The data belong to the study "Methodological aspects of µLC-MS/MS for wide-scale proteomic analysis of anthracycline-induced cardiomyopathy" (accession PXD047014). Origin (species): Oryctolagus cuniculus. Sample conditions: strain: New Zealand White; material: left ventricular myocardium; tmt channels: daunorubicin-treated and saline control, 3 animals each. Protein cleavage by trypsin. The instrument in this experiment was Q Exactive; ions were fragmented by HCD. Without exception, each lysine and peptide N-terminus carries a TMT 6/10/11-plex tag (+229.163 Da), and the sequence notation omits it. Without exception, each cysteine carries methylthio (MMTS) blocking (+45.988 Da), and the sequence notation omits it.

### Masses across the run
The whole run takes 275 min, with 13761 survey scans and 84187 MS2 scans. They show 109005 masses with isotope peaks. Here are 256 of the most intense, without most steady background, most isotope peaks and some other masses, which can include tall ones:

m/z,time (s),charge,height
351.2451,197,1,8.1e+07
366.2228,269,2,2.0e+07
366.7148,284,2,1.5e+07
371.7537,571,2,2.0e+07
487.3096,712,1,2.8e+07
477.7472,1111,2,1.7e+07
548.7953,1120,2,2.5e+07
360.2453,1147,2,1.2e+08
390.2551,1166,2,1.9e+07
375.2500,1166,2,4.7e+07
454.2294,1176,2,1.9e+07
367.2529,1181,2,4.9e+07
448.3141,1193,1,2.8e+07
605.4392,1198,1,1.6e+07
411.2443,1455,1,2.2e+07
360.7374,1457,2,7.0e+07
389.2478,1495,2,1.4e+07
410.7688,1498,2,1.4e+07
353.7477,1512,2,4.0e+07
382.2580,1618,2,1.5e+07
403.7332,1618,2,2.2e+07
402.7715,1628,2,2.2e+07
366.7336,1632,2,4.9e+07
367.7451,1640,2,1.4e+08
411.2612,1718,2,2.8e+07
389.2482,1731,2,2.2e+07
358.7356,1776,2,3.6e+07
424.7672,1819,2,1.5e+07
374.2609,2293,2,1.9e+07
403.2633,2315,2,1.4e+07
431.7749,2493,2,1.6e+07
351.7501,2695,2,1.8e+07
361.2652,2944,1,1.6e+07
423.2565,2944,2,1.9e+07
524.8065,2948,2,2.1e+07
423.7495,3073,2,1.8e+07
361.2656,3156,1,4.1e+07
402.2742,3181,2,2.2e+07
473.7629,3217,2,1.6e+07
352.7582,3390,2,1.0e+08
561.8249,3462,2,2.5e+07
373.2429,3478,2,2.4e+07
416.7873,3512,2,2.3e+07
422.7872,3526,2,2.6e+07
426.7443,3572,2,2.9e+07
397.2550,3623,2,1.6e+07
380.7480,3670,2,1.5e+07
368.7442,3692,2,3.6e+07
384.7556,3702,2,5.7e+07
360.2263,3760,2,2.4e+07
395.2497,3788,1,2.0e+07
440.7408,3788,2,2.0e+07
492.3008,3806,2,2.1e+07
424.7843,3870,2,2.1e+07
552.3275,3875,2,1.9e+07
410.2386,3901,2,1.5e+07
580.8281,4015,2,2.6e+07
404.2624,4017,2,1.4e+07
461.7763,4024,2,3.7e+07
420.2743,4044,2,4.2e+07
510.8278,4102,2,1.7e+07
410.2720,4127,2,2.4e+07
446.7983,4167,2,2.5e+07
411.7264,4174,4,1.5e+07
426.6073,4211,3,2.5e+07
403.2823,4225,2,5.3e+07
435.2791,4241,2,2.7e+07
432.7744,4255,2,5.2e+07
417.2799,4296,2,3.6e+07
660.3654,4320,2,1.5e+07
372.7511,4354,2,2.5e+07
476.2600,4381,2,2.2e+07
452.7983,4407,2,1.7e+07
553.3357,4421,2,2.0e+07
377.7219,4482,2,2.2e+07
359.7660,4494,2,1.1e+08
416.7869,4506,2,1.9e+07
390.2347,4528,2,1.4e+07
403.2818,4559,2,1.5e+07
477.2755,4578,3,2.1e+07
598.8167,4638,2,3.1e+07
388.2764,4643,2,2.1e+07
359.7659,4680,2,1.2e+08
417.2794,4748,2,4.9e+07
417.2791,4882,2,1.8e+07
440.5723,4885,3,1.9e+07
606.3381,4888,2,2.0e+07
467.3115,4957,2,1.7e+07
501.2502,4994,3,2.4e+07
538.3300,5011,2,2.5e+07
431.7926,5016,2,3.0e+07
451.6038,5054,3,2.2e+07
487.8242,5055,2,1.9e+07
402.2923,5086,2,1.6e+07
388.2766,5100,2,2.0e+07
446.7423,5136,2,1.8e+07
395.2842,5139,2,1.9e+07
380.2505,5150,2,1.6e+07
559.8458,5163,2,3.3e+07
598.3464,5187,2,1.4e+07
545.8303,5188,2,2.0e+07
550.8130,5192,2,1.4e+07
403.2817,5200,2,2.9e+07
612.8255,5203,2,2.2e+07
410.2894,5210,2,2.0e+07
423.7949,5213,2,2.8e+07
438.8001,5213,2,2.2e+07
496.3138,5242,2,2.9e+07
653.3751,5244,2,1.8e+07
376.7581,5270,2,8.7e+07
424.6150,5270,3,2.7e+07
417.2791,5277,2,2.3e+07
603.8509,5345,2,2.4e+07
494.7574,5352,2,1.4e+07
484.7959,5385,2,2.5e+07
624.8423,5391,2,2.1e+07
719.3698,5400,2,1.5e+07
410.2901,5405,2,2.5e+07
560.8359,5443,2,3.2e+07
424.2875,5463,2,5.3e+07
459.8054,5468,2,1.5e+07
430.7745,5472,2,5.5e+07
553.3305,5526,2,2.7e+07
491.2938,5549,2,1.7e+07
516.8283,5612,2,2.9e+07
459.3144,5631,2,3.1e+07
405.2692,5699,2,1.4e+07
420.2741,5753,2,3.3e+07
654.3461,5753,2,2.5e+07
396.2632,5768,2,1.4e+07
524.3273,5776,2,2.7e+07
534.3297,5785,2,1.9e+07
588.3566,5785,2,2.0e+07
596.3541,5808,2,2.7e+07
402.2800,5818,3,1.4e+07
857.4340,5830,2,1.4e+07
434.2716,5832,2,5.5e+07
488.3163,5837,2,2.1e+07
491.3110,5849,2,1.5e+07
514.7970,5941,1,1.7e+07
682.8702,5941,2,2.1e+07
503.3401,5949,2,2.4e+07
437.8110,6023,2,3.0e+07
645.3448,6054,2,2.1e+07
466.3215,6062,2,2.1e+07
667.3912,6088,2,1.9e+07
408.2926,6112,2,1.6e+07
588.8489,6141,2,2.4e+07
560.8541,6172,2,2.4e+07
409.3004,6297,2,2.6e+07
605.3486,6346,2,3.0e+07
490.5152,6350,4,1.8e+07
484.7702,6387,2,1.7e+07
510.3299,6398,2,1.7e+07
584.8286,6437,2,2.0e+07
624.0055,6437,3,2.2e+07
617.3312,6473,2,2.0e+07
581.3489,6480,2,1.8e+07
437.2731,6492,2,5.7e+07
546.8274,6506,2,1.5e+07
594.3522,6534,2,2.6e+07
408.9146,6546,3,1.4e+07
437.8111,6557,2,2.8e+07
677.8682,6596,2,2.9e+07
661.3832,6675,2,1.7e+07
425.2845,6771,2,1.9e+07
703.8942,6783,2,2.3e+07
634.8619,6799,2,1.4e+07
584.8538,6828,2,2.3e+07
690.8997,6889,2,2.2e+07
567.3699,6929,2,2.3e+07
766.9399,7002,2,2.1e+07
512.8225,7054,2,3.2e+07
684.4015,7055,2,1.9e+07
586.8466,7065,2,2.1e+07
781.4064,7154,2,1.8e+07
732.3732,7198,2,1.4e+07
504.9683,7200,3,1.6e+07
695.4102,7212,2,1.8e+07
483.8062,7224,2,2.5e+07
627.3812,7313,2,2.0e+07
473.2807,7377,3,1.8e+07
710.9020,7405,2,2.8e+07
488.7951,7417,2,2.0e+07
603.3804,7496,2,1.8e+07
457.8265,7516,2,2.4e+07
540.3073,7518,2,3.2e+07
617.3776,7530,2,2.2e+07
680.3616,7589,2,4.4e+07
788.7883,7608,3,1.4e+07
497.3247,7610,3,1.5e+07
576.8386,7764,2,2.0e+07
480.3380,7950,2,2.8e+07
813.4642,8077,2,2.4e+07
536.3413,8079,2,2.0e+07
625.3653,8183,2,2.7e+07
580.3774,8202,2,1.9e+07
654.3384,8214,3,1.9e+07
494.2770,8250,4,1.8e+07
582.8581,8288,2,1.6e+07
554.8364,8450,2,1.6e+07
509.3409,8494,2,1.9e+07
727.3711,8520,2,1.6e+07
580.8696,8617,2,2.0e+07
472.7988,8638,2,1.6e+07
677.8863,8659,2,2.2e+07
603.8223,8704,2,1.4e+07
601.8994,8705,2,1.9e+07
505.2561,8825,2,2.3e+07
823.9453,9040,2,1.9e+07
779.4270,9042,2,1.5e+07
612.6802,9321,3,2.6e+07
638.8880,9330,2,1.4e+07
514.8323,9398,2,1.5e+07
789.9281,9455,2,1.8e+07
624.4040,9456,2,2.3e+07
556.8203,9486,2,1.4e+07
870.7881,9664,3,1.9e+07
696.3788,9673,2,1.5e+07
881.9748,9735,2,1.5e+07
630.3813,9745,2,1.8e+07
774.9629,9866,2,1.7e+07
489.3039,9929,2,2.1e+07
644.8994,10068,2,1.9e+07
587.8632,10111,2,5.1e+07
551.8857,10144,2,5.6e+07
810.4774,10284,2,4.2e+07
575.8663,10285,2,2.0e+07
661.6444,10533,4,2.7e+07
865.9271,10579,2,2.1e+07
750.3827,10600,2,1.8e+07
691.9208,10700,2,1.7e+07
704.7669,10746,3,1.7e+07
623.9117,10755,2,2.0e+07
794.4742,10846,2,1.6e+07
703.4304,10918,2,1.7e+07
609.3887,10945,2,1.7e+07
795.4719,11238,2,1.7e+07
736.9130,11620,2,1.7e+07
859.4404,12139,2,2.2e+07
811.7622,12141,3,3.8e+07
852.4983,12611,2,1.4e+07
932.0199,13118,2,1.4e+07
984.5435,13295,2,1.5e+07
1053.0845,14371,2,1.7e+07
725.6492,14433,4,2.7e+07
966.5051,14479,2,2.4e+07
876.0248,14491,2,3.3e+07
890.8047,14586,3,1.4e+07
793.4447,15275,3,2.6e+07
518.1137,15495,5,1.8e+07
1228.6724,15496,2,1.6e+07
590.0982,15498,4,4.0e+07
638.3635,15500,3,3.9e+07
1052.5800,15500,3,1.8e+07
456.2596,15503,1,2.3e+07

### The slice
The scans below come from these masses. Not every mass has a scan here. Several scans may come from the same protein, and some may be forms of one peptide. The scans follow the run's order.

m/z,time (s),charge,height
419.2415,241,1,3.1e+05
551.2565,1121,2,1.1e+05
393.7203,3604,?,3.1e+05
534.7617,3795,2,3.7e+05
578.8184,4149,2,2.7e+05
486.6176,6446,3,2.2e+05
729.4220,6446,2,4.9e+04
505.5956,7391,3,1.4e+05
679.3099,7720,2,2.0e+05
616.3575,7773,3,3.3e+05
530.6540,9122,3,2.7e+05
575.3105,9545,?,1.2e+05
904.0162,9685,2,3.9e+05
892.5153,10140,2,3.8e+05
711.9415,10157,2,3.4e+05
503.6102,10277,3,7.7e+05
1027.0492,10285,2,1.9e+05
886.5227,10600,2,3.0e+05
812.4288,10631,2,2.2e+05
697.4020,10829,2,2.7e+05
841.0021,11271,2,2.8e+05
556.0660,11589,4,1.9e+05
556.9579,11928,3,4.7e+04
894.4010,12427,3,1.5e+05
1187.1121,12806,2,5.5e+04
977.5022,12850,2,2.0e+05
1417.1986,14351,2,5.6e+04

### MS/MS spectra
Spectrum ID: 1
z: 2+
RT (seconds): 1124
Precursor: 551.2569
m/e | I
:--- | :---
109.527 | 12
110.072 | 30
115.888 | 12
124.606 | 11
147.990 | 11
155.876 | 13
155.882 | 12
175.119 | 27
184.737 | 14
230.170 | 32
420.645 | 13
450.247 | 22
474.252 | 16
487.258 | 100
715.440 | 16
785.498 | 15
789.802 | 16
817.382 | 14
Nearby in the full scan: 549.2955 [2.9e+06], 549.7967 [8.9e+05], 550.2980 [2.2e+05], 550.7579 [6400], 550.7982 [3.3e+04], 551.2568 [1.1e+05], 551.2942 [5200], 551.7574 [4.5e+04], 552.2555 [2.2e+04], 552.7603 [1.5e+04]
First choice: no peptide assigned

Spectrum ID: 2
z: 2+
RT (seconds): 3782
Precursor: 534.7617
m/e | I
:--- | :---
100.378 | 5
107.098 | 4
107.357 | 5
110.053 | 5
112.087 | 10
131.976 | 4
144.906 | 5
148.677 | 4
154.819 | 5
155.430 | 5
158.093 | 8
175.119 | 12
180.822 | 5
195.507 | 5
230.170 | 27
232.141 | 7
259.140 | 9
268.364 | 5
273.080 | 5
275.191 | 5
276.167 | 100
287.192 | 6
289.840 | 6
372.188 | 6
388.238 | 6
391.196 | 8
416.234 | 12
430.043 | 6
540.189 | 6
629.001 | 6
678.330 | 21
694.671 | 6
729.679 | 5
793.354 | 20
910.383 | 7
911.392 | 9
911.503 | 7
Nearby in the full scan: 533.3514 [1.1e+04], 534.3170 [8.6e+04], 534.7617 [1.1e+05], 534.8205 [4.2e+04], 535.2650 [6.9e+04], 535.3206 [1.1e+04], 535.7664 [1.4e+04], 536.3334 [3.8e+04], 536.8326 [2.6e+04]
First choice: GEFDDTR [near certain]
Source protein: Myomesin-1 (MYOM1, A0A5F9D6W1)
Marked peaks: 112.087 = imm. R-NH3, 158.093 = y1-NH3+, 175.119 = y1+, 230.170 = cleaved tag, 259.140 = y2-NH3+, 276.167 = y2+, 287.192 = b1+, 388.238 = a2+, 391.196 = y3+, 416.234 = b2+, 678.330 = b4+, 793.354 = b5+

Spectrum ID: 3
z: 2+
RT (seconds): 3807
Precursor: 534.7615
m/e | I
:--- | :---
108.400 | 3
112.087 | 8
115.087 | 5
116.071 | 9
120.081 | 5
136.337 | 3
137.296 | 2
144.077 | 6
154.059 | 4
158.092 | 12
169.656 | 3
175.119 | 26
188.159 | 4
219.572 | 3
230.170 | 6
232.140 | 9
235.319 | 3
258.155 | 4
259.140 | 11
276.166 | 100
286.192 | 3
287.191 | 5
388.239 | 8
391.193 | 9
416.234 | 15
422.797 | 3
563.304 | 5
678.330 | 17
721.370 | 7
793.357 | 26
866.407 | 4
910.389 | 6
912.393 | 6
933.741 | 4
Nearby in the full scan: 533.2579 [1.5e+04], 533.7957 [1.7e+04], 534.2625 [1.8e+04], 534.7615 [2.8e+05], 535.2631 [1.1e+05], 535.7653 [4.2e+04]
Same precursor as scan 2 and at about the same time. Recurring here: that scan's b1+, b2+, b4+, b5+, y1+, y2+ and y3+.
First choice: GEFDDTR [near certain]
Source protein: Myomesin-1 (MYOM1, A0A5F9D6W1)
Marked peaks: 112.087 = imm. R-NH3, 120.081 = imm. F, 158.092 = y1-NH3+, 175.119 = y1+, 230.170 = cleaved tag, 258.155 = y2-H2O+, 259.140 = y2-NH3+, 276.166 = y2+, 287.191 = b1+, 388.239 = a2+, 391.193 = y3+, 416.234 = b2+, 563.304 = b3+, 678.330 = b4+, 793.357 = b5+

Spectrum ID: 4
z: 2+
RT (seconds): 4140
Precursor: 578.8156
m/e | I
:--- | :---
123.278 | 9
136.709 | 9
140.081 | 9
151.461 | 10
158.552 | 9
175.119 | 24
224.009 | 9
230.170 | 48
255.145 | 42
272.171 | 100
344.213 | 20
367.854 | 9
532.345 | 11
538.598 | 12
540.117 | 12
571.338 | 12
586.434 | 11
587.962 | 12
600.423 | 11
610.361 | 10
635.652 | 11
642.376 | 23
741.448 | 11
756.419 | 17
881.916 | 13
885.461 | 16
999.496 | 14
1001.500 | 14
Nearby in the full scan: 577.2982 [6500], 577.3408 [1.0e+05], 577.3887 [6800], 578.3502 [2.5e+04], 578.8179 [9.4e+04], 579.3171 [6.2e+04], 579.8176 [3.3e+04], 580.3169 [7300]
First choice: NLNANEPR [very likely]
Source protein: Sodium/potassium-transporting ATPase subunit alpha-1 (ATP1A1, Q9N0Z6)
Marked peaks: 175.119 = y1+, 230.170 = cleaved tag, 255.145 = y2-NH3+, 272.171 = y2+, 344.213 = b1+, 571.338 = b3+, 642.376 = b4+, 756.419 = b5+, 885.461 = b6+

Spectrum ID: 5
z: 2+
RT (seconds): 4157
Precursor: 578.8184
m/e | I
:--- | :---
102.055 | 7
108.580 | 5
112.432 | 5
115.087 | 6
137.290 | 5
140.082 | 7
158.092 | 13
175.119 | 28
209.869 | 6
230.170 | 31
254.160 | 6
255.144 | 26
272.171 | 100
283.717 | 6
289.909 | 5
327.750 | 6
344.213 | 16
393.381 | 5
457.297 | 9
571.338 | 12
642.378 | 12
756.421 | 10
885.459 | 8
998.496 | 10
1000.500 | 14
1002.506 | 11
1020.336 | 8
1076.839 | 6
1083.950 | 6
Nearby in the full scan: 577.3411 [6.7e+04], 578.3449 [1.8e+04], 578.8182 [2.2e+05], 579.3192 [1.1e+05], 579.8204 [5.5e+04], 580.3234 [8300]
Same precursor as scan 4 and at about the same time. Shared peaks include that scan's b1+, b3+, b4+, b5+, b6+, y1+ and y2+.
First choice: NLNANEPR [near certain]
Source protein: Sodium/potassium-transporting ATPase subunit alpha-1 (ATP1A1, Q9N0Z6)
Marked peaks: 102.055 = imm. E, 158.092 = y1-NH3+, 175.119 = y1+, 230.170 = cleaved tag, 254.160 = y2-H2O+, 255.144 = y2-NH3+, 272.171 = y2+, 344.213 = b1+, 457.297 = b2+, 571.338 = b3+, 642.378 = b4+, 756.421 = b5+, 885.459 = b6+

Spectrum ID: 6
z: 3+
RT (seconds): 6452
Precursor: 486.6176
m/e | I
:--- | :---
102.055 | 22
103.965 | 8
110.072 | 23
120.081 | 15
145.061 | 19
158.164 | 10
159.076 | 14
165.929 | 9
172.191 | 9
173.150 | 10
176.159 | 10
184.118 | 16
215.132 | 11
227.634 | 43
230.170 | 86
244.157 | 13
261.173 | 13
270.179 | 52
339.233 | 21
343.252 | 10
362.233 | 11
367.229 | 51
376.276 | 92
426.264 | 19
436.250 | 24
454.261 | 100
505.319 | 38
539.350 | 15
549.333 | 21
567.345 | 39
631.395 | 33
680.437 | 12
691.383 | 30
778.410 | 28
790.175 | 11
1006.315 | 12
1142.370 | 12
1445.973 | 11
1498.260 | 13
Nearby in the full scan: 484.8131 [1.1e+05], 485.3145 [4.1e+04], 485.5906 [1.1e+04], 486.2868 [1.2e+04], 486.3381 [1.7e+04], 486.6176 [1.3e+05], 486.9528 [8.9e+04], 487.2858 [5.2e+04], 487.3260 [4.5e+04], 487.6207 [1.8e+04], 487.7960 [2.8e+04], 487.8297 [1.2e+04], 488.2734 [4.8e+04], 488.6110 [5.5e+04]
First choice: HSLLSGEEK [near certain]
Source protein: Myomesin-1 (MYOM1, A0A5F9D6W1)
Marked peaks: 102.055 = imm. E, 110.072 = imm. H, 145.061 = internal SG, 184.118 = b1++, 227.634 = b2++, 230.170 = cleaved tag, 244.157 = y2-H2O++, 339.233 = a1+, 367.229 = b1+, 376.276 = y1+, 426.264 = a2+, 436.250 = b2-H2O+, 454.261 = b2+, 505.319 = y2+, 539.350 = a3+, 549.333 = b3-H2O+, 567.345 = b3+, 691.383 = y4+, 778.410 = y5+

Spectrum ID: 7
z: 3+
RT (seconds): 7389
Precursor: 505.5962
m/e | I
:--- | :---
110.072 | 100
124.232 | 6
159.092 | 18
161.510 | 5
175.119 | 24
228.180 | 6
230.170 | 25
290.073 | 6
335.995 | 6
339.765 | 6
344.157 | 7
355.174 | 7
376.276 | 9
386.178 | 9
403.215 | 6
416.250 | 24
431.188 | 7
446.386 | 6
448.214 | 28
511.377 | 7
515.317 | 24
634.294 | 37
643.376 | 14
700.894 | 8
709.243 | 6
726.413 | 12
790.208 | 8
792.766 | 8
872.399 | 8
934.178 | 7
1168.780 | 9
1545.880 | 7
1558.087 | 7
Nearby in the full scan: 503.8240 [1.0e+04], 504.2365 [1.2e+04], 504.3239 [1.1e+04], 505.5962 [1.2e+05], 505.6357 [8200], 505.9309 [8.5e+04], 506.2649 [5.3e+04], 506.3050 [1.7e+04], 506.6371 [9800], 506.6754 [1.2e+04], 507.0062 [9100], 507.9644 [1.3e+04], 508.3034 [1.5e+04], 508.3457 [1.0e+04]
First choice: WVQTHWSGER [near certain]
Source protein: Myomesin-1 (MYOM1, A0A5F9D6W1)
Marked peaks: 110.072 = imm. H, 159.092 = imm. W, 175.119 = y1+, 230.170 = cleaved tag, 344.157 = y3-NH3+, 386.178 = y6++, 416.250 = b1+, 431.188 = y4-NH3+, 448.214 = y4+, 515.317 = b2+, 634.294 = y5+, 643.376 = b3+, 726.413 = b4-H2O+, 872.399 = y7+

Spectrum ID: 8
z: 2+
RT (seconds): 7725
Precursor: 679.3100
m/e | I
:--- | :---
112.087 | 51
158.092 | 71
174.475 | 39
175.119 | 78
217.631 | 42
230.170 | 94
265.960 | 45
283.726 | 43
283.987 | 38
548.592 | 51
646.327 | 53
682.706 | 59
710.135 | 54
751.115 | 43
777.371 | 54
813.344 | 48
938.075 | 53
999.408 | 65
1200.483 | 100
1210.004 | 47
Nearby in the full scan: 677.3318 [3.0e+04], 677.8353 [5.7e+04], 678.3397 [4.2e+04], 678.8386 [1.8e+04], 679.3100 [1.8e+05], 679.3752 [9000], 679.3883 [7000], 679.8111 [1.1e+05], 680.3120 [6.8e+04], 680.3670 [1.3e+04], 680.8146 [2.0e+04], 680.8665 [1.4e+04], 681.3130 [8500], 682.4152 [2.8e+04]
First choice: EGETMSLGCR [near certain]
Source protein: Myomesin-1 (MYOM1, A0A5F9D6W1)
Marked peaks: 112.087 = imm. R-NH3, 158.092 = y1-NH3+, 175.119 = y1+, 230.170 = cleaved tag, 646.327 = b4+, 777.371 = b5+, 813.344 = y7+, 999.408 = y9+

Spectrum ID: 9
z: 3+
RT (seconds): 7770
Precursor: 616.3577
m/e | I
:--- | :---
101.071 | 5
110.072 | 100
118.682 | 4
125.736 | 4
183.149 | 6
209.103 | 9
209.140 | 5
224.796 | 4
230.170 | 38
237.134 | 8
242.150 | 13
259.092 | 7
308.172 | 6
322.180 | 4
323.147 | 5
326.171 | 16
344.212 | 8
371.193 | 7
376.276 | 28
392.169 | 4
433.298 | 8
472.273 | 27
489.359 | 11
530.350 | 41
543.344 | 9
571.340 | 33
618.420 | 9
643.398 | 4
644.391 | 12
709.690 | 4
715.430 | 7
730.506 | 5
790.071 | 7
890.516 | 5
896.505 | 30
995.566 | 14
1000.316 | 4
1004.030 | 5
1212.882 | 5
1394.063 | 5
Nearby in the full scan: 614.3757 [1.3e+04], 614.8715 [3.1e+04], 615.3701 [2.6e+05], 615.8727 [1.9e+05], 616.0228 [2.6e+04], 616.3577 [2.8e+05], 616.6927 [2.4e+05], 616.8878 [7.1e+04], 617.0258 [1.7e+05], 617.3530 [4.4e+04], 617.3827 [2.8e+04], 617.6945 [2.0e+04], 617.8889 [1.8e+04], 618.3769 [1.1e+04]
First choice: NQVPIDVHANPGK [near certain]
Source protein: Myomesin-1 (MYOM1, A0A5F9D6W1)
Marked peaks: 101.071 = imm. Q, 110.072 = imm. H, 209.103 = internal HA, 209.140 = internal VH-CO, 230.170 = cleaved tag, 237.134 = internal VH, 308.172 = internal VHA, 323.147 = internal HAN, 326.171 = internal PID, 344.212 = b1+, 376.276 = y1+, 433.298 = y2+, 472.273 = b2+, 530.350 = y3+, 543.344 = a3+, 571.340 = b3+, 644.391 = y4+, 715.430 = y5+, 896.505 = b6+, 995.566 = b7+

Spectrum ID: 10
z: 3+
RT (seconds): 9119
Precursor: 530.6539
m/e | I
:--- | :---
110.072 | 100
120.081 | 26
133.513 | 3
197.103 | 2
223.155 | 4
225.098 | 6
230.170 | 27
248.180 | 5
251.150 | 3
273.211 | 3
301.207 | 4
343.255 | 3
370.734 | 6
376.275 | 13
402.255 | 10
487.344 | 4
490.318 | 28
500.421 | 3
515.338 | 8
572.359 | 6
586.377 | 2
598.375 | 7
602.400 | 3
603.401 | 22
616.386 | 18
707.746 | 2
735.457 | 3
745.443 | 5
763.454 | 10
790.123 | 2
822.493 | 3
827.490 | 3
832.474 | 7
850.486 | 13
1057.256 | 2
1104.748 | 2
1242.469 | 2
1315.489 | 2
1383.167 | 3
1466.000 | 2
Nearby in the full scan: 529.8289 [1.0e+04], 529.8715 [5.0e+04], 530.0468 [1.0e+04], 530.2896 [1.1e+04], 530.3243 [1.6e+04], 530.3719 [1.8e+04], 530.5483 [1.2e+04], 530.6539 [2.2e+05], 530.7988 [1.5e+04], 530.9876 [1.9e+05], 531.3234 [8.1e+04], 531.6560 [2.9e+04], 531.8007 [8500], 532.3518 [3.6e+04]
First choice: ATLTFSHLNK [near certain]
Source protein: Myomesin-1 (MYOM1, A0A5F9D6W1)
Marked peaks: 110.072 = imm. H, 120.081 = imm. F, 197.103 = internal SH-CO, 223.155 = internal HL-CO, 225.098 = internal SH, 230.170 = cleaved tag, 251.150 = internal HL, 273.211 = a1+, 301.207 = b1+, 370.734 = y4++, 376.275 = y1+, 402.255 = b2+, 487.344 = a3+, 490.318 = y2+, 515.338 = b3+, 586.377 = y3-NH3+, 598.375 = b4-H2O+, 603.401 = y3+, 616.386 = b4+, 735.457 = a5+, 745.443 = b5-H2O+, 763.454 = b5+, 822.493 = a6+, 827.490 = y5+, 832.474 = b6-H2O+, 850.486 = b6+

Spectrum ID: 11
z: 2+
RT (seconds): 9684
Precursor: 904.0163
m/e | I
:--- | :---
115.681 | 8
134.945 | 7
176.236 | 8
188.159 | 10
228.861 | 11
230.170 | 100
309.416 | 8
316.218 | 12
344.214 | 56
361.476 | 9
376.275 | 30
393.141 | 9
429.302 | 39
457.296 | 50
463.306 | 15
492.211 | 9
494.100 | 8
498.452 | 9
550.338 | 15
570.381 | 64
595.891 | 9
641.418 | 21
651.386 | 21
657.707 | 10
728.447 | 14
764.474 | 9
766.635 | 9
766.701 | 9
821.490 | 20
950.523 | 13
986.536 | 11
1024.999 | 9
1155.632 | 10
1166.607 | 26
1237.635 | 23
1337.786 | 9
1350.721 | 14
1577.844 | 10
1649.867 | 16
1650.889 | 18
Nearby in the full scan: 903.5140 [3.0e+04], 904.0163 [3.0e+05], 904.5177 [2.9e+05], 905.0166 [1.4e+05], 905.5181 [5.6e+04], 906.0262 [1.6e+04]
First choice: NLLASEEGITSSK [near certain]
Source protein: Myomesin-1 (MYOM1, A0A5F9D6W1)
Marked peaks: 230.170 = cleaved tag, 316.218 = a1+, 344.214 = b1+, 376.275 = y1+, 429.302 = a2+, 457.296 = b2+, 463.306 = y2+, 550.338 = y3+, 570.381 = b3+, 641.418 = b4+, 651.386 = y4+, 728.447 = b5+, 764.474 = y5+, 821.490 = y6+, 950.523 = y7+, 986.536 = b7+, 1166.607 = y9+, 1237.635 = y10+, 1350.721 = y11+

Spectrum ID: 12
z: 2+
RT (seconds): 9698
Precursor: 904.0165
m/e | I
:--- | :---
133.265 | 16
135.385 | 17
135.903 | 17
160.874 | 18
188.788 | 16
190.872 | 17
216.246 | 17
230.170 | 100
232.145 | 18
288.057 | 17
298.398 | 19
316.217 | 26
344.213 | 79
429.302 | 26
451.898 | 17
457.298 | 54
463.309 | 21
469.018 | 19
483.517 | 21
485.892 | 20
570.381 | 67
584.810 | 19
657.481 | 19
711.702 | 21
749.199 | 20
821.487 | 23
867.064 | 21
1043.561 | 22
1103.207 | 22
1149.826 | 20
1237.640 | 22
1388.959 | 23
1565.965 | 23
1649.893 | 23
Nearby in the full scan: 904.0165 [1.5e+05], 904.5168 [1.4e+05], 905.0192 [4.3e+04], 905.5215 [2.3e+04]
Same precursor as scan 11 and at about the same time. Recurring here: that scan's b1+, b2+, b3+, y2+, y6+ and y10+.
First choice: NLLASEEGITSSK [near certain]
Source protein: Myomesin-1 (MYOM1, A0A5F9D6W1)
Marked peaks: 230.170 = cleaved tag, 316.217 = a1+, 344.213 = b1+, 429.302 = a2+, 457.298 = b2+, 463.309 = y2+, 570.381 = b3+, 821.487 = y6+, 1043.561 = b8+, 1237.640 = y10+

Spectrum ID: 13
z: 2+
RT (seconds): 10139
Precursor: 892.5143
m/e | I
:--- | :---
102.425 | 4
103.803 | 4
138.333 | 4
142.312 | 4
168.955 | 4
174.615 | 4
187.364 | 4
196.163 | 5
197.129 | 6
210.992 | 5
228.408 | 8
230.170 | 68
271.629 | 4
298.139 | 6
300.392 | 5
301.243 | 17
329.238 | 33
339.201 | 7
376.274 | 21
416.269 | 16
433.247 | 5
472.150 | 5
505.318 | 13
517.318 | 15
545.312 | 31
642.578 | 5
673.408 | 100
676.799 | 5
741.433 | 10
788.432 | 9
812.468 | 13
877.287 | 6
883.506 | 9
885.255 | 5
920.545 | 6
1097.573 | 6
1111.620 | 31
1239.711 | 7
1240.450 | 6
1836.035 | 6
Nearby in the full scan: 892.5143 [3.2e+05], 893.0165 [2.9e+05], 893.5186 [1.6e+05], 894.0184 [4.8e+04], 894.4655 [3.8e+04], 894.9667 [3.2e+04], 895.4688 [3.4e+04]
First choice: VSEPVAALDPAEK [near certain]
Source protein: Myomesin-1 (MYOM1, A0A5F9D6W1)
Marked peaks: 197.129 = internal PV, 230.170 = cleaved tag, 298.139 = internal PAE, 301.243 = a1+, 329.238 = b1+, 339.201 = internal PVAA, 376.274 = y1+, 416.269 = b2+, 505.318 = y2+, 517.318 = a3+, 545.312 = b3+, 673.408 = y4+, 741.433 = b5+, 788.432 = y5+, 812.468 = b6+, 883.506 = b7+, 1111.620 = b9+, 1239.711 = y10+

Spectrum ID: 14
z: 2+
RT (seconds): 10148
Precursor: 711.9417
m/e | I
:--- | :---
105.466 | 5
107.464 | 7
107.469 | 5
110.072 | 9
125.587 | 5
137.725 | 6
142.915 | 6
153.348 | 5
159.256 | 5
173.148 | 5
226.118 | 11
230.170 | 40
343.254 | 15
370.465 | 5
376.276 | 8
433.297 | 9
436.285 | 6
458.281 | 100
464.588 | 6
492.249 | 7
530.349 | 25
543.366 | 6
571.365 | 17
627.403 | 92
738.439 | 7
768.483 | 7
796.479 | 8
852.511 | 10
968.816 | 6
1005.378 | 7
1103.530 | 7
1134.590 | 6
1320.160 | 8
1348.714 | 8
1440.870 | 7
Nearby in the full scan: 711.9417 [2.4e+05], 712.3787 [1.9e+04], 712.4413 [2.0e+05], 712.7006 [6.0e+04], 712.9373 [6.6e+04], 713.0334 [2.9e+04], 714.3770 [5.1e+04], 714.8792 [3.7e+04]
First choice: LDIPQPPGK [near certain]
Source protein: Myomesin-1 (MYOM1, A0A5F9D6W1)
Marked peaks: 226.118 = internal PQ, 230.170 = cleaved tag, 343.254 = b1+, 376.276 = y1+, 433.297 = y2+, 458.281 = b2+, 530.349 = y3+, 543.366 = a3+, 571.365 = b3+, 627.403 = y4+, 738.439 = y5-NH3+, 768.483 = a5+, 796.479 = b5+, 852.511 = y6+

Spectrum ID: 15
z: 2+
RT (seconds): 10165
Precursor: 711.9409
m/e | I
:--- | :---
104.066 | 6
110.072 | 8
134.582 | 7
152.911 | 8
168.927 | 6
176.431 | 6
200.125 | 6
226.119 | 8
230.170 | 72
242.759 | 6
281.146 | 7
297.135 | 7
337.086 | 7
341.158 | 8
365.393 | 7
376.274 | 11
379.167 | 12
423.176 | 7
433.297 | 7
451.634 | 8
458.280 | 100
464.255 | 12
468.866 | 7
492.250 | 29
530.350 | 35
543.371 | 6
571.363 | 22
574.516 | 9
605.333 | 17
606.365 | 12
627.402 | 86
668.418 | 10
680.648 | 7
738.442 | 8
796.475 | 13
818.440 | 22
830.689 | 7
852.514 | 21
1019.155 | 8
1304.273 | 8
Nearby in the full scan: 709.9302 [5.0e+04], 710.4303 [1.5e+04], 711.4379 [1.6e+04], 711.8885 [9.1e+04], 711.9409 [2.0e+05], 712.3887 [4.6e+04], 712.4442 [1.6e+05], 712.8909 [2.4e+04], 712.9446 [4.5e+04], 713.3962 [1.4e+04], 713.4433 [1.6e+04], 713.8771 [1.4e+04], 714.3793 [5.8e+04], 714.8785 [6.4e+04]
The same precursor as scan 14 and at about the same time. The peaks in common include that scan's b2+, b3+, b5+, y1+, y2+, y3+, y4+ and y6+.
First choice: LDIPQPPGK [near certain]
Source protein: Myomesin-1 (MYOM1, A0A5F9D6W1)
Marked peaks: 226.119 = internal PQ, 230.170 = cleaved tag, 376.274 = y1+, 433.297 = y2+, 458.280 = b2+, 530.350 = y3+, 543.371 = a3+, 571.363 = b3+, 627.402 = y4+, 668.418 = b4+, 796.475 = b5+, 852.514 = y6+

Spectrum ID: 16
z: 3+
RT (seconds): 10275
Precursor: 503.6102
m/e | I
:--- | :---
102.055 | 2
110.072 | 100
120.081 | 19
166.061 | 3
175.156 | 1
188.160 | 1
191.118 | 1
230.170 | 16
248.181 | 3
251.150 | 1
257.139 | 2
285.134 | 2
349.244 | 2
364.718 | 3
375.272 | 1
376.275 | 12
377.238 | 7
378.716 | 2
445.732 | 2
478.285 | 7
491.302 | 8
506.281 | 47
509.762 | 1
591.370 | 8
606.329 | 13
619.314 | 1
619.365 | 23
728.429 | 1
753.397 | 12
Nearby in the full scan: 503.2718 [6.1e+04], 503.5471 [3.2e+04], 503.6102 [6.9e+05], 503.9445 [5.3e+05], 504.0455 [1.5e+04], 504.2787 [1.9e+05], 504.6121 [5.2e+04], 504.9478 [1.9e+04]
First choice: FEIHFDDK [near certain]
Source protein: Myomesin-1 (MYOM1, A0A5F9D6W1)
Marked peaks: 102.055 = imm. E, 110.072 = imm. H, 120.081 = imm. F, 230.170 = cleaved tag, 251.150 = internal IH, 257.139 = internal HF-CO, 285.134 = internal HF, 349.244 = a1+, 376.275 = y1+, 377.238 = b1+, 378.716 = b4++, 445.732 = y5++, 478.285 = a2+, 491.302 = y2+, 506.281 = b2+, 509.762 = b6++, 591.370 = a3+, 606.329 = y3+, 619.365 = b3+, 753.397 = y4+

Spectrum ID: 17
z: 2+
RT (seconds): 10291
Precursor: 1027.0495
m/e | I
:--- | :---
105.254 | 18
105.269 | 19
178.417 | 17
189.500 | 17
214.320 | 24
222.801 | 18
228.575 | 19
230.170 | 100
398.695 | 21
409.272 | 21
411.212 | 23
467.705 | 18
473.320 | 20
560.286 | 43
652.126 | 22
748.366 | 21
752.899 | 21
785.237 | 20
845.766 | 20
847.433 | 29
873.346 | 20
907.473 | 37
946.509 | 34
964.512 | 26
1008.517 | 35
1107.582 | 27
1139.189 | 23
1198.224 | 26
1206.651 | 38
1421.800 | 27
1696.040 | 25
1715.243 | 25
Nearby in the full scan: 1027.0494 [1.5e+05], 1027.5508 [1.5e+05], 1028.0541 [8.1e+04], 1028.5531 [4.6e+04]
First choice: NTDTSVVVTWEESK [very likely]
Source protein: Myomesin-1 (MYOM1, A0A5F9D6W1)
Marked peaks: 230.170 = cleaved tag, 560.286 = b3+, 748.366 = b5+, 847.433 = b6+, 907.473 = y5+, 946.509 = b7+, 1008.517 = y6+, 1107.582 = y7+, 1206.651 = y8+

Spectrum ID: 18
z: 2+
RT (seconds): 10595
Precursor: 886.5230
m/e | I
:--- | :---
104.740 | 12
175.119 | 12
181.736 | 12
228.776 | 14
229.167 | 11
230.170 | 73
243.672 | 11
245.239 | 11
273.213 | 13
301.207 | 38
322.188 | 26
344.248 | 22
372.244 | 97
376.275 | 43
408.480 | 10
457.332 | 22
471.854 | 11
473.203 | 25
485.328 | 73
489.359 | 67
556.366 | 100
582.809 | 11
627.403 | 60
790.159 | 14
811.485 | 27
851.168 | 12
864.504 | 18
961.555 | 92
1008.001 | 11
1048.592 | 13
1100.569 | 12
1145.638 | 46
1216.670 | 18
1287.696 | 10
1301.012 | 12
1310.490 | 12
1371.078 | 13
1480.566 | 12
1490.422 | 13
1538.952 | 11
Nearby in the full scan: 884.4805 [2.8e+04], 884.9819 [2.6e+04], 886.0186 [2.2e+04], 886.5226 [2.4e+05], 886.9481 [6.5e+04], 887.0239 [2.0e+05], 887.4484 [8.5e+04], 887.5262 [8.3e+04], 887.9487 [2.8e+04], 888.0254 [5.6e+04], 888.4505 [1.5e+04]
First choice: AAIAAPSPPYDIK [near certain]
Source protein: a variant or close relative of Myomesin-1 (MYOM1, A0A5F9D6W1)
Marked peaks: 230.170 = cleaved tag, 273.213 = a1+, 301.207 = b1+, 344.248 = a2+, 372.244 = b2+, 376.275 = y1+, 457.332 = a3+, 473.203 = internal PPYD, 485.328 = b3+, 489.359 = y2+, 556.366 = b4+, 627.403 = b5+, 811.485 = b7+, 864.504 = y5+, 961.555 = y6+, 1048.592 = y7+, 1145.638 = y8+, 1216.670 = y9+

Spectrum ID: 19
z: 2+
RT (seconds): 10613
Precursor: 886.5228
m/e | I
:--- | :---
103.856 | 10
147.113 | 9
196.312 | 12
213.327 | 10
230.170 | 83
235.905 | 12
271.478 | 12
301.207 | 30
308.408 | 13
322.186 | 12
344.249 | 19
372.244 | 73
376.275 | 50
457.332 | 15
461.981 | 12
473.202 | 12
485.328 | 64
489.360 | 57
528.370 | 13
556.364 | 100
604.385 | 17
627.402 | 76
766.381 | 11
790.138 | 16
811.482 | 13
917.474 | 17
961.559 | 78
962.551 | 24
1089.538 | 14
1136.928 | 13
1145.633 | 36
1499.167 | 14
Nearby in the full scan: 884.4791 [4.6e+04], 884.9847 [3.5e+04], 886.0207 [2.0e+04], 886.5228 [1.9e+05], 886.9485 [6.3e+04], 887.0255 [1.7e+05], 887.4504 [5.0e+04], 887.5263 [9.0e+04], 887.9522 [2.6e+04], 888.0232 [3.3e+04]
Same precursor as scan 18 and at about the same time. Shared peaks include scan 18's b3+, b4+, b5+, b7+, y1+, y2+, y6+ and y8+.
First choice: AAIAAPSPPYDIK [near certain]
Source protein: a variant or close relative of Myomesin-1 (MYOM1, A0A5F9D6W1)
Marked peaks: 230.170 = cleaved tag, 301.207 = b1+, 344.249 = a2+, 372.244 = b2+, 376.275 = y1+, 457.332 = a3+, 473.202 = internal PPYD, 485.328 = b3+, 489.360 = y2+, 528.370 = a4+, 556.364 = b4+, 604.385 = y3+, 627.402 = b5+, 811.482 = b7+, 961.559 = y6+, 1145.633 = y8+

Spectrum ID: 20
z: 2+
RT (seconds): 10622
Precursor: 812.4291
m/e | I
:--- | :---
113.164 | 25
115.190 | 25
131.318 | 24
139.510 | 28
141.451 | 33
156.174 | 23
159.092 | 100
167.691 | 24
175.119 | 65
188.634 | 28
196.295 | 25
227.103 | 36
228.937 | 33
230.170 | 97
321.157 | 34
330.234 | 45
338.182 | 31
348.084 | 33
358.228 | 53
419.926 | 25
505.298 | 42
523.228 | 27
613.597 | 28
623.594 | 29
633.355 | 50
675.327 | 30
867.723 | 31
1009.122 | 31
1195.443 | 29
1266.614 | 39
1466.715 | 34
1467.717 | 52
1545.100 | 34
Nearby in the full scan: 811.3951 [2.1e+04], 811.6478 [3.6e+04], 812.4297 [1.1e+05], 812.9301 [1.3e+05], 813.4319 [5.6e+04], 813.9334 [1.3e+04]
First choice: QFQPEIQWYR [near certain]
Source protein: Myomesin-1 (MYOM1, A0A5F9D6W1)
Marked peaks: 159.092 = imm. W, 175.119 = y1+, 230.170 = cleaved tag, 321.157 = y2-NH3+, 330.234 = a1+, 338.182 = y2+, 358.228 = b1+, 505.298 = b2+, 633.355 = b3+, 1266.614 = y9+

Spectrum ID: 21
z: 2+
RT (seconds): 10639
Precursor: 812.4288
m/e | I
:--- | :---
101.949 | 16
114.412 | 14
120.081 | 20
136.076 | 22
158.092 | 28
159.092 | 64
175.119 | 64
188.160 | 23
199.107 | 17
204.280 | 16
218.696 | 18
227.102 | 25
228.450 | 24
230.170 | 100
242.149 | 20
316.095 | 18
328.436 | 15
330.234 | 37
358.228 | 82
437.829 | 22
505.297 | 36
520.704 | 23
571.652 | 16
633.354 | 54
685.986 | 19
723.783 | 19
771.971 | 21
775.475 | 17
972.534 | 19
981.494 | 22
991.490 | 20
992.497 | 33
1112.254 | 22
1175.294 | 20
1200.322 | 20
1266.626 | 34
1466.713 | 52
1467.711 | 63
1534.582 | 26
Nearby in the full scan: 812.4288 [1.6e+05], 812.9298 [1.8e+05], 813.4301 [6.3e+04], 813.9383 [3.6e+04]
The same precursor as scan 20 and at about the same time. Recurring here: scan 20's b1+, b2+, b3+, y1+ and y9+.
First choice: QFQPEIQWYR [near certain]
Source protein: Myomesin-1 (MYOM1, A0A5F9D6W1)
Marked peaks: 120.081 = imm. F, 136.076 = imm. Y, 158.092 = y1-NH3+, 159.092 = imm. W, 175.119 = y1+, 199.107 = internal PE-CO, 227.102 = internal PE, 230.170 = cleaved tag, 242.149 = internal IQ, 330.234 = a1+, 358.228 = b1+, 505.297 = b2+, 633.354 = b3+, 972.534 = b6+, 991.490 = y7+, 1266.626 = y9+

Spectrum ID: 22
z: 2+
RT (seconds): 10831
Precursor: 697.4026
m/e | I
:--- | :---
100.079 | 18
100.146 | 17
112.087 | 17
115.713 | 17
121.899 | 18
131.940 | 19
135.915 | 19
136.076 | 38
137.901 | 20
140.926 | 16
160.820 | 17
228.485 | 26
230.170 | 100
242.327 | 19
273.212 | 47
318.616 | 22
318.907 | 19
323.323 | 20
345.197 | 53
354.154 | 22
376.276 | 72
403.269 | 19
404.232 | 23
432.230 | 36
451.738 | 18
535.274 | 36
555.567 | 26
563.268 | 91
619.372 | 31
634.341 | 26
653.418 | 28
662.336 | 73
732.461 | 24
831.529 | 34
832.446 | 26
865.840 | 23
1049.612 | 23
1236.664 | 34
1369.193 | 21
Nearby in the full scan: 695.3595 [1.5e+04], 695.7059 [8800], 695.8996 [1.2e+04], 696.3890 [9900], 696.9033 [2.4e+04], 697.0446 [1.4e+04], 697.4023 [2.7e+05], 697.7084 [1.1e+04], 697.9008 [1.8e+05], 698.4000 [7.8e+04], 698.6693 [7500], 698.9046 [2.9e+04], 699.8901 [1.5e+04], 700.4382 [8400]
First choice: DSMVLGWK [near certain]
Source protein: Myomesin-1 (MYOM1, A0A5F9D6W1)
Marked peaks: 230.170 = cleaved tag, 345.197 = b1+, 376.276 = y1+, 404.232 = a2+, 432.230 = b2+, 535.274 = a3+, 563.268 = b3+, 619.372 = y3+, 634.341 = a4+, 662.336 = b4+, 732.461 = y4+, 831.529 = y5+, 832.446 = b6+, 1049.612 = y7+

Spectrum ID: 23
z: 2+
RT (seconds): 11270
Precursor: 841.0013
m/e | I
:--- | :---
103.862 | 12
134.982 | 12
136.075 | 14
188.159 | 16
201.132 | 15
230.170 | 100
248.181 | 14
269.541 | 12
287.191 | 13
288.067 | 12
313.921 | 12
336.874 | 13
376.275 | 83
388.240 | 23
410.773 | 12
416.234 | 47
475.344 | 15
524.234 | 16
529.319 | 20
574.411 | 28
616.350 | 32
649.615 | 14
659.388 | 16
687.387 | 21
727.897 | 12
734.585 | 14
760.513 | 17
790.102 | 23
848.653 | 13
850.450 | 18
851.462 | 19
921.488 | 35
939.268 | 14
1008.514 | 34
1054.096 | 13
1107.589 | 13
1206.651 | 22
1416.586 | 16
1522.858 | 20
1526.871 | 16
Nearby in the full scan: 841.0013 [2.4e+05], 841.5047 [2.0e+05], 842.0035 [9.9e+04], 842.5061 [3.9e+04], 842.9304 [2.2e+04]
First choice: GELSAYASVVVK [near certain]
Source protein: Myomesin-1 (MYOM1, A0A5F9D6W1)
Marked peaks: 136.075 = imm. Y, 230.170 = cleaved tag, 287.191 = b1+, 376.275 = y1+, 388.240 = a2+, 416.234 = b2+, 475.344 = y2+, 529.319 = b3+, 574.411 = y3+, 616.350 = b4+, 659.388 = a5+, 687.387 = b5+, 760.513 = y5+, 850.450 = b6+, 921.488 = b7+, 1008.514 = b8+, 1107.589 = b9+, 1206.651 = b10+

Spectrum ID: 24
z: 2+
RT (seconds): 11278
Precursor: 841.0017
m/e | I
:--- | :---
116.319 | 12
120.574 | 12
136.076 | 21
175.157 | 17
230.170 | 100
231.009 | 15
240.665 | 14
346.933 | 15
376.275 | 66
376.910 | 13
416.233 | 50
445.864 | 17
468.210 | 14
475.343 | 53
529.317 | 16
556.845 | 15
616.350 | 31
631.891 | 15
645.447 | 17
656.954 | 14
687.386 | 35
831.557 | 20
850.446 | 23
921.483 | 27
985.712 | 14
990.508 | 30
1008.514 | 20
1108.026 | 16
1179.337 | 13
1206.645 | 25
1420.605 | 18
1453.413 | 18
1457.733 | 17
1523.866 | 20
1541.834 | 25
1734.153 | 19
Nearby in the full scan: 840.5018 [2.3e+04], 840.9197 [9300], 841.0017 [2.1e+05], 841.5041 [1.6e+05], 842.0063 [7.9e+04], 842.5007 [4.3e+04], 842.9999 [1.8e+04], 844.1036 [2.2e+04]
Same precursor as scan 23 and at about the same time. Shared peaks include scan 23's b4+, b5+, b6+, b7+, b8+, b10+, y1+ and y2+.
First choice: GELSAYASVVVK [near certain]
Source protein: Myomesin-1 (MYOM1, A0A5F9D6W1)
Marked peaks: 136.076 = imm. Y, 230.170 = cleaved tag, 376.275 = y1+, 416.233 = b2+, 475.343 = y2+, 529.317 = b3+, 616.350 = b4+, 687.386 = b5+, 850.446 = b6+, 921.483 = b7+, 990.508 = b8-H2O+, 1008.514 = b8+, 1206.645 = b10+

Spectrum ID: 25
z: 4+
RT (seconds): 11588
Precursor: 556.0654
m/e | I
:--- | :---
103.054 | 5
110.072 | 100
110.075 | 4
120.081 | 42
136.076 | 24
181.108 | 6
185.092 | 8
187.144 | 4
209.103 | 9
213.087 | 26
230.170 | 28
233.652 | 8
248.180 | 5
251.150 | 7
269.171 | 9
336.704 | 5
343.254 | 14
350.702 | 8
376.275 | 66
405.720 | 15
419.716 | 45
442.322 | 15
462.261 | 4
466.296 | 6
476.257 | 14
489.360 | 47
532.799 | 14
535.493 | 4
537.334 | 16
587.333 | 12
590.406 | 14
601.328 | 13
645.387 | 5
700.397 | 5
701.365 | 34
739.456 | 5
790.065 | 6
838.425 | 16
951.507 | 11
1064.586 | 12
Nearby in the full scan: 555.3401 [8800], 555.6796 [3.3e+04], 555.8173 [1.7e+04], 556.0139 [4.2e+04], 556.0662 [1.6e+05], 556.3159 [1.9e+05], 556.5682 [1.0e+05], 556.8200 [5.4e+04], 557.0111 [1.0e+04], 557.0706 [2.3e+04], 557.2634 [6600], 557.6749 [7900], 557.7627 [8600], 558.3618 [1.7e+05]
First choice: LNEDHLLHAPDFTIK [near certain]
Source protein: Myomesin-1 (MYOM1, A0A5F9D6W1)
Marked peaks: 110.072 = imm. H, 120.081 = imm. F, 181.108 = internal HA-CO, 185.092 = internal PD-CO, 209.103 = internal HA, 213.087 = internal PD, 230.170 = cleaved tag, 251.150 = internal HL, 343.254 = b1+, 376.275 = y1+, 419.716 = b5++, 476.257 = b6++, 489.360 = y2+, 532.799 = b7++, 590.406 = y3+, 601.328 = b8++, 701.365 = b4+, 838.425 = b5+, 951.507 = b6+, 1064.586 = b7+

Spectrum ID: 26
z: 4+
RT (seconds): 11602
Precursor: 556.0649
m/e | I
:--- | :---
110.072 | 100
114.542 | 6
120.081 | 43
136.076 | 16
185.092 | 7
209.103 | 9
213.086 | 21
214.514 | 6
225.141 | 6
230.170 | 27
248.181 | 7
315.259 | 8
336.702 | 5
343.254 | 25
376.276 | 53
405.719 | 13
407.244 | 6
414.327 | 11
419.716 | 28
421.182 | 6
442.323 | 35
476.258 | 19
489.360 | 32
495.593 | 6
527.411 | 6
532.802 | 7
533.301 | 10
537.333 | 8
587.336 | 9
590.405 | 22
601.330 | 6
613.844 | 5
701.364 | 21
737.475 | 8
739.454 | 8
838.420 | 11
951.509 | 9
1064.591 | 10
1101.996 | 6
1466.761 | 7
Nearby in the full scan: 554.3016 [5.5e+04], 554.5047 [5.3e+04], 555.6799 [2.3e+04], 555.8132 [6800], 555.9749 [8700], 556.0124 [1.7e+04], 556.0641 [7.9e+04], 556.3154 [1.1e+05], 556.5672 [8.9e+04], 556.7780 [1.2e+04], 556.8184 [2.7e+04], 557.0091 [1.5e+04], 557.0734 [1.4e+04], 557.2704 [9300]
The same precursor as scan 25 and at about the same time. Recurring here: that scan's b6+, b6++, b7+, b7++, b8++, y1+, y2+ and y3+.
First choice: LNEDHLLHAPDFTIK [near certain]
Source protein: Myomesin-1 (MYOM1, A0A5F9D6W1)
Marked peaks: 110.072 = imm. H, 120.081 = imm. F, 185.092 = internal PD-CO, 209.103 = internal HA, 213.086 = internal PD, 230.170 = cleaved tag, 315.259 = a1+, 343.254 = b1+, 376.276 = y1+, 419.716 = b5++, 421.182 = internal HAPD, 476.258 = b6++, 489.360 = y2+, 495.593 = b11+++, 532.802 = b7++, 590.405 = y3+, 601.330 = b8++, 701.364 = b4+, 737.475 = y4+, 838.420 = b5+, 951.509 = b6+, 1064.591 = b7+, 1466.761 = b11-H2O+

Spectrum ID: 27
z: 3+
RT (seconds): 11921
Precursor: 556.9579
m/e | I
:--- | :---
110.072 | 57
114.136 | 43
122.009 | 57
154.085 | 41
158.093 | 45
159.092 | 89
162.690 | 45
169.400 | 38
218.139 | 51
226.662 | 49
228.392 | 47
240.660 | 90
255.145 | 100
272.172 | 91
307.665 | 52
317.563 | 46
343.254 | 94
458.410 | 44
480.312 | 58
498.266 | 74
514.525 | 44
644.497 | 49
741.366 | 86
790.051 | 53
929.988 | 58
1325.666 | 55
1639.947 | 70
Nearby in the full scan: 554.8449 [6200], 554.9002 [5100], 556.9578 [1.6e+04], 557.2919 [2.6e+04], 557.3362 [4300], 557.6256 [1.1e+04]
First choice: LHCSVIGWPEPR [very likely]
Source protein: Myomesin-1 (MYOM1, A0A5F9D6W1)
Marked peaks: 110.072 = imm. H, 158.093 = y1-NH3+, 159.092 = imm. W, 240.660 = b2++, 255.145 = y2-NH3+, 272.172 = y2+, 343.254 = b1+, 480.312 = b2+, 498.266 = y4+, 741.366 = y6+

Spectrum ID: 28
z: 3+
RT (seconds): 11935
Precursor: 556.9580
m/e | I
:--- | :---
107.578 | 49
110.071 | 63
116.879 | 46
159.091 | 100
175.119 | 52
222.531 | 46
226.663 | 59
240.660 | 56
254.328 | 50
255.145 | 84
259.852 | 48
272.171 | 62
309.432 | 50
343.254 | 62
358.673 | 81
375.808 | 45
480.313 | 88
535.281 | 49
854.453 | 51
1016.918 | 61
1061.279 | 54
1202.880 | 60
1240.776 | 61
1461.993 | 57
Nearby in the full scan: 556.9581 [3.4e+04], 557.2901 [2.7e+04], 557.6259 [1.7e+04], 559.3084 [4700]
Same precursor as scan 27 and at about the same time. Shared peaks include that scan's b1+, b2+, b2++ and y2+.
First choice: LHCSVIGWPEPR [near certain]
Source protein: Myomesin-1 (MYOM1, A0A5F9D6W1)
Marked peaks: 110.071 = imm. H, 159.091 = imm. W, 175.119 = y1+, 240.660 = b2++, 255.145 = y2-NH3+, 272.171 = y2+, 343.254 = b1+, 358.673 = b4++, 480.313 = b2+, 854.453 = y7+

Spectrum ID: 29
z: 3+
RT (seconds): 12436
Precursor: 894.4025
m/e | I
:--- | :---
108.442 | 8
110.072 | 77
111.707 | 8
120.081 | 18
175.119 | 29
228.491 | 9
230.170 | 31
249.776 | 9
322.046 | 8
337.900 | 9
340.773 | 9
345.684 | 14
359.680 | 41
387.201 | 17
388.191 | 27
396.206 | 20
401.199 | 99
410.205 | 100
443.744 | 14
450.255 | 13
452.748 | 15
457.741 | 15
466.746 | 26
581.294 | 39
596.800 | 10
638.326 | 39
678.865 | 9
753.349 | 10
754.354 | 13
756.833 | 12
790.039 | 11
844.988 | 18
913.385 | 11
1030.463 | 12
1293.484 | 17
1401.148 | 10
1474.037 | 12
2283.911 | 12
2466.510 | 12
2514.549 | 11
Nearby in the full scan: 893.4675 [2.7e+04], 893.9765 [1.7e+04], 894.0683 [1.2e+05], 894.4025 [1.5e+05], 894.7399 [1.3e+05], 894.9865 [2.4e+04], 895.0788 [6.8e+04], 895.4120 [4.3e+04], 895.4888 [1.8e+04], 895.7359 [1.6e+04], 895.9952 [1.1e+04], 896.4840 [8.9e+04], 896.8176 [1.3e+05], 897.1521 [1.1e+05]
First choice: YGMHTLVIN[Deamidated]ECDFEDTAQYR [very likely]
Source protein: Myomesin-1 (MYOM1, A0A5F9D6W1)
Marked peaks: 110.072 = imm. H, 120.081 = imm. F, 175.119 = y1+, 230.170 = cleaved tag, 359.680 = b4++, 401.199 = b5-H2O++, 410.205 = b5++, 450.255 = b2+, 457.741 = b6-H2O++, 466.746 = b6++, 581.294 = b3+, 638.326 = y5+, 753.349 = y6+, 1293.484 = y10+

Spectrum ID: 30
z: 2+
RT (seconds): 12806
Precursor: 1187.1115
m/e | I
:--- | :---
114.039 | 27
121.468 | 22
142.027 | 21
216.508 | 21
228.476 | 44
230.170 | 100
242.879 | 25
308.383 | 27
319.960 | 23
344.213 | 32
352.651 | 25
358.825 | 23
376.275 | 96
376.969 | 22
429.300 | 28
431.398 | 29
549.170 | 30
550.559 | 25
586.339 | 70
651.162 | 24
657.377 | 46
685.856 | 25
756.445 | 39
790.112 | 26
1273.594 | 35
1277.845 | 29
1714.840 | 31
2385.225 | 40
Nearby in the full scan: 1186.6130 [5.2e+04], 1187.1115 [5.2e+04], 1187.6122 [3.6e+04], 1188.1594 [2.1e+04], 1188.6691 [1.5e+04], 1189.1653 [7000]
First choice: NLEAVETLGSTSTICSDK as its M+1 isotope [very likely]
Source protein: Sodium/potassium-transporting ATPase subunit alpha-1 (ATP1A1, Q9N0Z6)
Marked peaks: 230.170 = cleaved tag, 344.213 = b1+, 376.275 = y1+, 429.300 = a2+, 586.339 = b3+, 657.377 = b4+, 756.445 = b5+, 1273.594 = y10+

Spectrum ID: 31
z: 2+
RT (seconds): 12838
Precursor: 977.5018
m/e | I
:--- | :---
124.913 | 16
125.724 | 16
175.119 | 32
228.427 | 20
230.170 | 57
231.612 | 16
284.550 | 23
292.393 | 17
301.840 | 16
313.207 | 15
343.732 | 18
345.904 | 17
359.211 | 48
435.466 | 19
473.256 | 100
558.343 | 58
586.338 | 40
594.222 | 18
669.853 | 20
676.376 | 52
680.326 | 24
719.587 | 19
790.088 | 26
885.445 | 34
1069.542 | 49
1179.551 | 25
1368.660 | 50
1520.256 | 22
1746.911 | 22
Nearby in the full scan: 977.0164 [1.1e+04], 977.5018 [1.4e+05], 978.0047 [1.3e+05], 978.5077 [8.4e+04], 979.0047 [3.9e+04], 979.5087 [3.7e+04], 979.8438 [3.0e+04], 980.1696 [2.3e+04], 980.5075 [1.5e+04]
First choice: ENLPSDYMVPIFSGR [near certain]
Source protein: Myomesin-1 (MYOM1, A0A5F9D6W1)
Marked peaks: 175.119 = y1+, 230.170 = cleaved tag, 359.211 = b1+, 473.256 = b2+, 558.343 = a3+, 586.338 = b3+, 594.222 = internal PSDYM, 676.376 = y6+, 885.445 = b6+, 1069.542 = y9+, 1179.551 = b8+, 1368.660 = y12+

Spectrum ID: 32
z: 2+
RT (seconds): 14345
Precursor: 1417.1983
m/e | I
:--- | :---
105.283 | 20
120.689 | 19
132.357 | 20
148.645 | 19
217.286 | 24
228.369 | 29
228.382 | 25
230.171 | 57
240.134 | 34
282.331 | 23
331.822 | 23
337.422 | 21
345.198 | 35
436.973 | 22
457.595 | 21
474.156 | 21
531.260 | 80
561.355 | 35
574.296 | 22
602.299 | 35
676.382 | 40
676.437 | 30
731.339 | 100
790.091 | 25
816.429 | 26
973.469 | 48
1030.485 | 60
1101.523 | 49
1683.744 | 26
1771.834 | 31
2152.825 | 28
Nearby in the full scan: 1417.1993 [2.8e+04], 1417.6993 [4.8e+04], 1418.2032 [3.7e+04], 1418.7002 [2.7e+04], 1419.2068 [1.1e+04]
First choice: DADAEIEGAPAAPLDVMCLDANK [very likely]
Source protein: Myomesin-1 (MYOM1, A0A5F9D6W1)
Marked peaks: 230.171 = cleaved tag, 240.134 = internal APA, 345.198 = b1+, 531.260 = b3+, 561.355 = y3+, 602.299 = b4+, 676.382 = y4+, 731.339 = b5+, 973.469 = b7+, 1030.485 = b8+, 1101.523 = b9+

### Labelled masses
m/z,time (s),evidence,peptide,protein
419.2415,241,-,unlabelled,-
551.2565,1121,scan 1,unlabelled,-
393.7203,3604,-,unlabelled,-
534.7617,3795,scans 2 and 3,GEFDDTR,MYOM1
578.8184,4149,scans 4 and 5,NLNANEPR,ATP1A1
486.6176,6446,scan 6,HSLLSGEEK,MYOM1
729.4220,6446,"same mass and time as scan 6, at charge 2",HSLLSGEEK,MYOM1
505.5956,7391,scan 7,WVQTHWSGER,MYOM1
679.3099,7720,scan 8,EGETMSLGCR,MYOM1
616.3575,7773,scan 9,NQVPIDVHANPGK,MYOM1
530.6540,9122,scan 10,ATLTFSHLNK,MYOM1
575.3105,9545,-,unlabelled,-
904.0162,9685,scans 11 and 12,NLLASEEGITSSK,MYOM1
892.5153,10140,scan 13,VSEPVAALDPAEK,MYOM1
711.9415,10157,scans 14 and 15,LDIPQPPGK,MYOM1
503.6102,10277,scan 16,FEIHFDDK,MYOM1
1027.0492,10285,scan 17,NTDTSVVVTWEESK,MYOM1
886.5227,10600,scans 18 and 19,AAIAAPSPPYDIK,a variant or close relative of MYOM1
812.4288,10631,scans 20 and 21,QFQPEIQWYR,MYOM1
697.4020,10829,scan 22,DSMVLGWK,MYOM1
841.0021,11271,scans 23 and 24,GELSAYASVVVK,MYOM1
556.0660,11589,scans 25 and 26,LNEDHLLHAPDFTIK,MYOM1
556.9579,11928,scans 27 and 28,LHCSVIGWPEPR,MYOM1
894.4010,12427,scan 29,YGMHTLVIN[Deamidated]ECDFEDTAQYR,MYOM1
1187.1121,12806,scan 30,NLEAVETLGSTSTICSDK as its M+1 isotope,ATP1A1
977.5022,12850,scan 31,ENLPSDYMVPIFSGR,MYOM1
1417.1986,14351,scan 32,DADAEIEGAPAAPLDVMCLDANK,MYOM1

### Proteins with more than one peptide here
- Scans 2, 3, 6, 7, 8, 9, 10, 11, 12, 13, 14, 15, 16, 17, 18, 19, 20, 21, 22, 23, 24, 25, 26, 27, 28, 29, 31 and 32: 20 peptides of Myomesin-1 (MYOM1, A0A5F9D6W1) or of its close relatives.
- Scans 4, 5 and 30: 2 peptides of Sodium/potassium-transporting ATPase subunit alpha-1 (ATP1A1, Q9N0Z6). These scans cover residues 360-377 and 495-502 of its 1023 residues.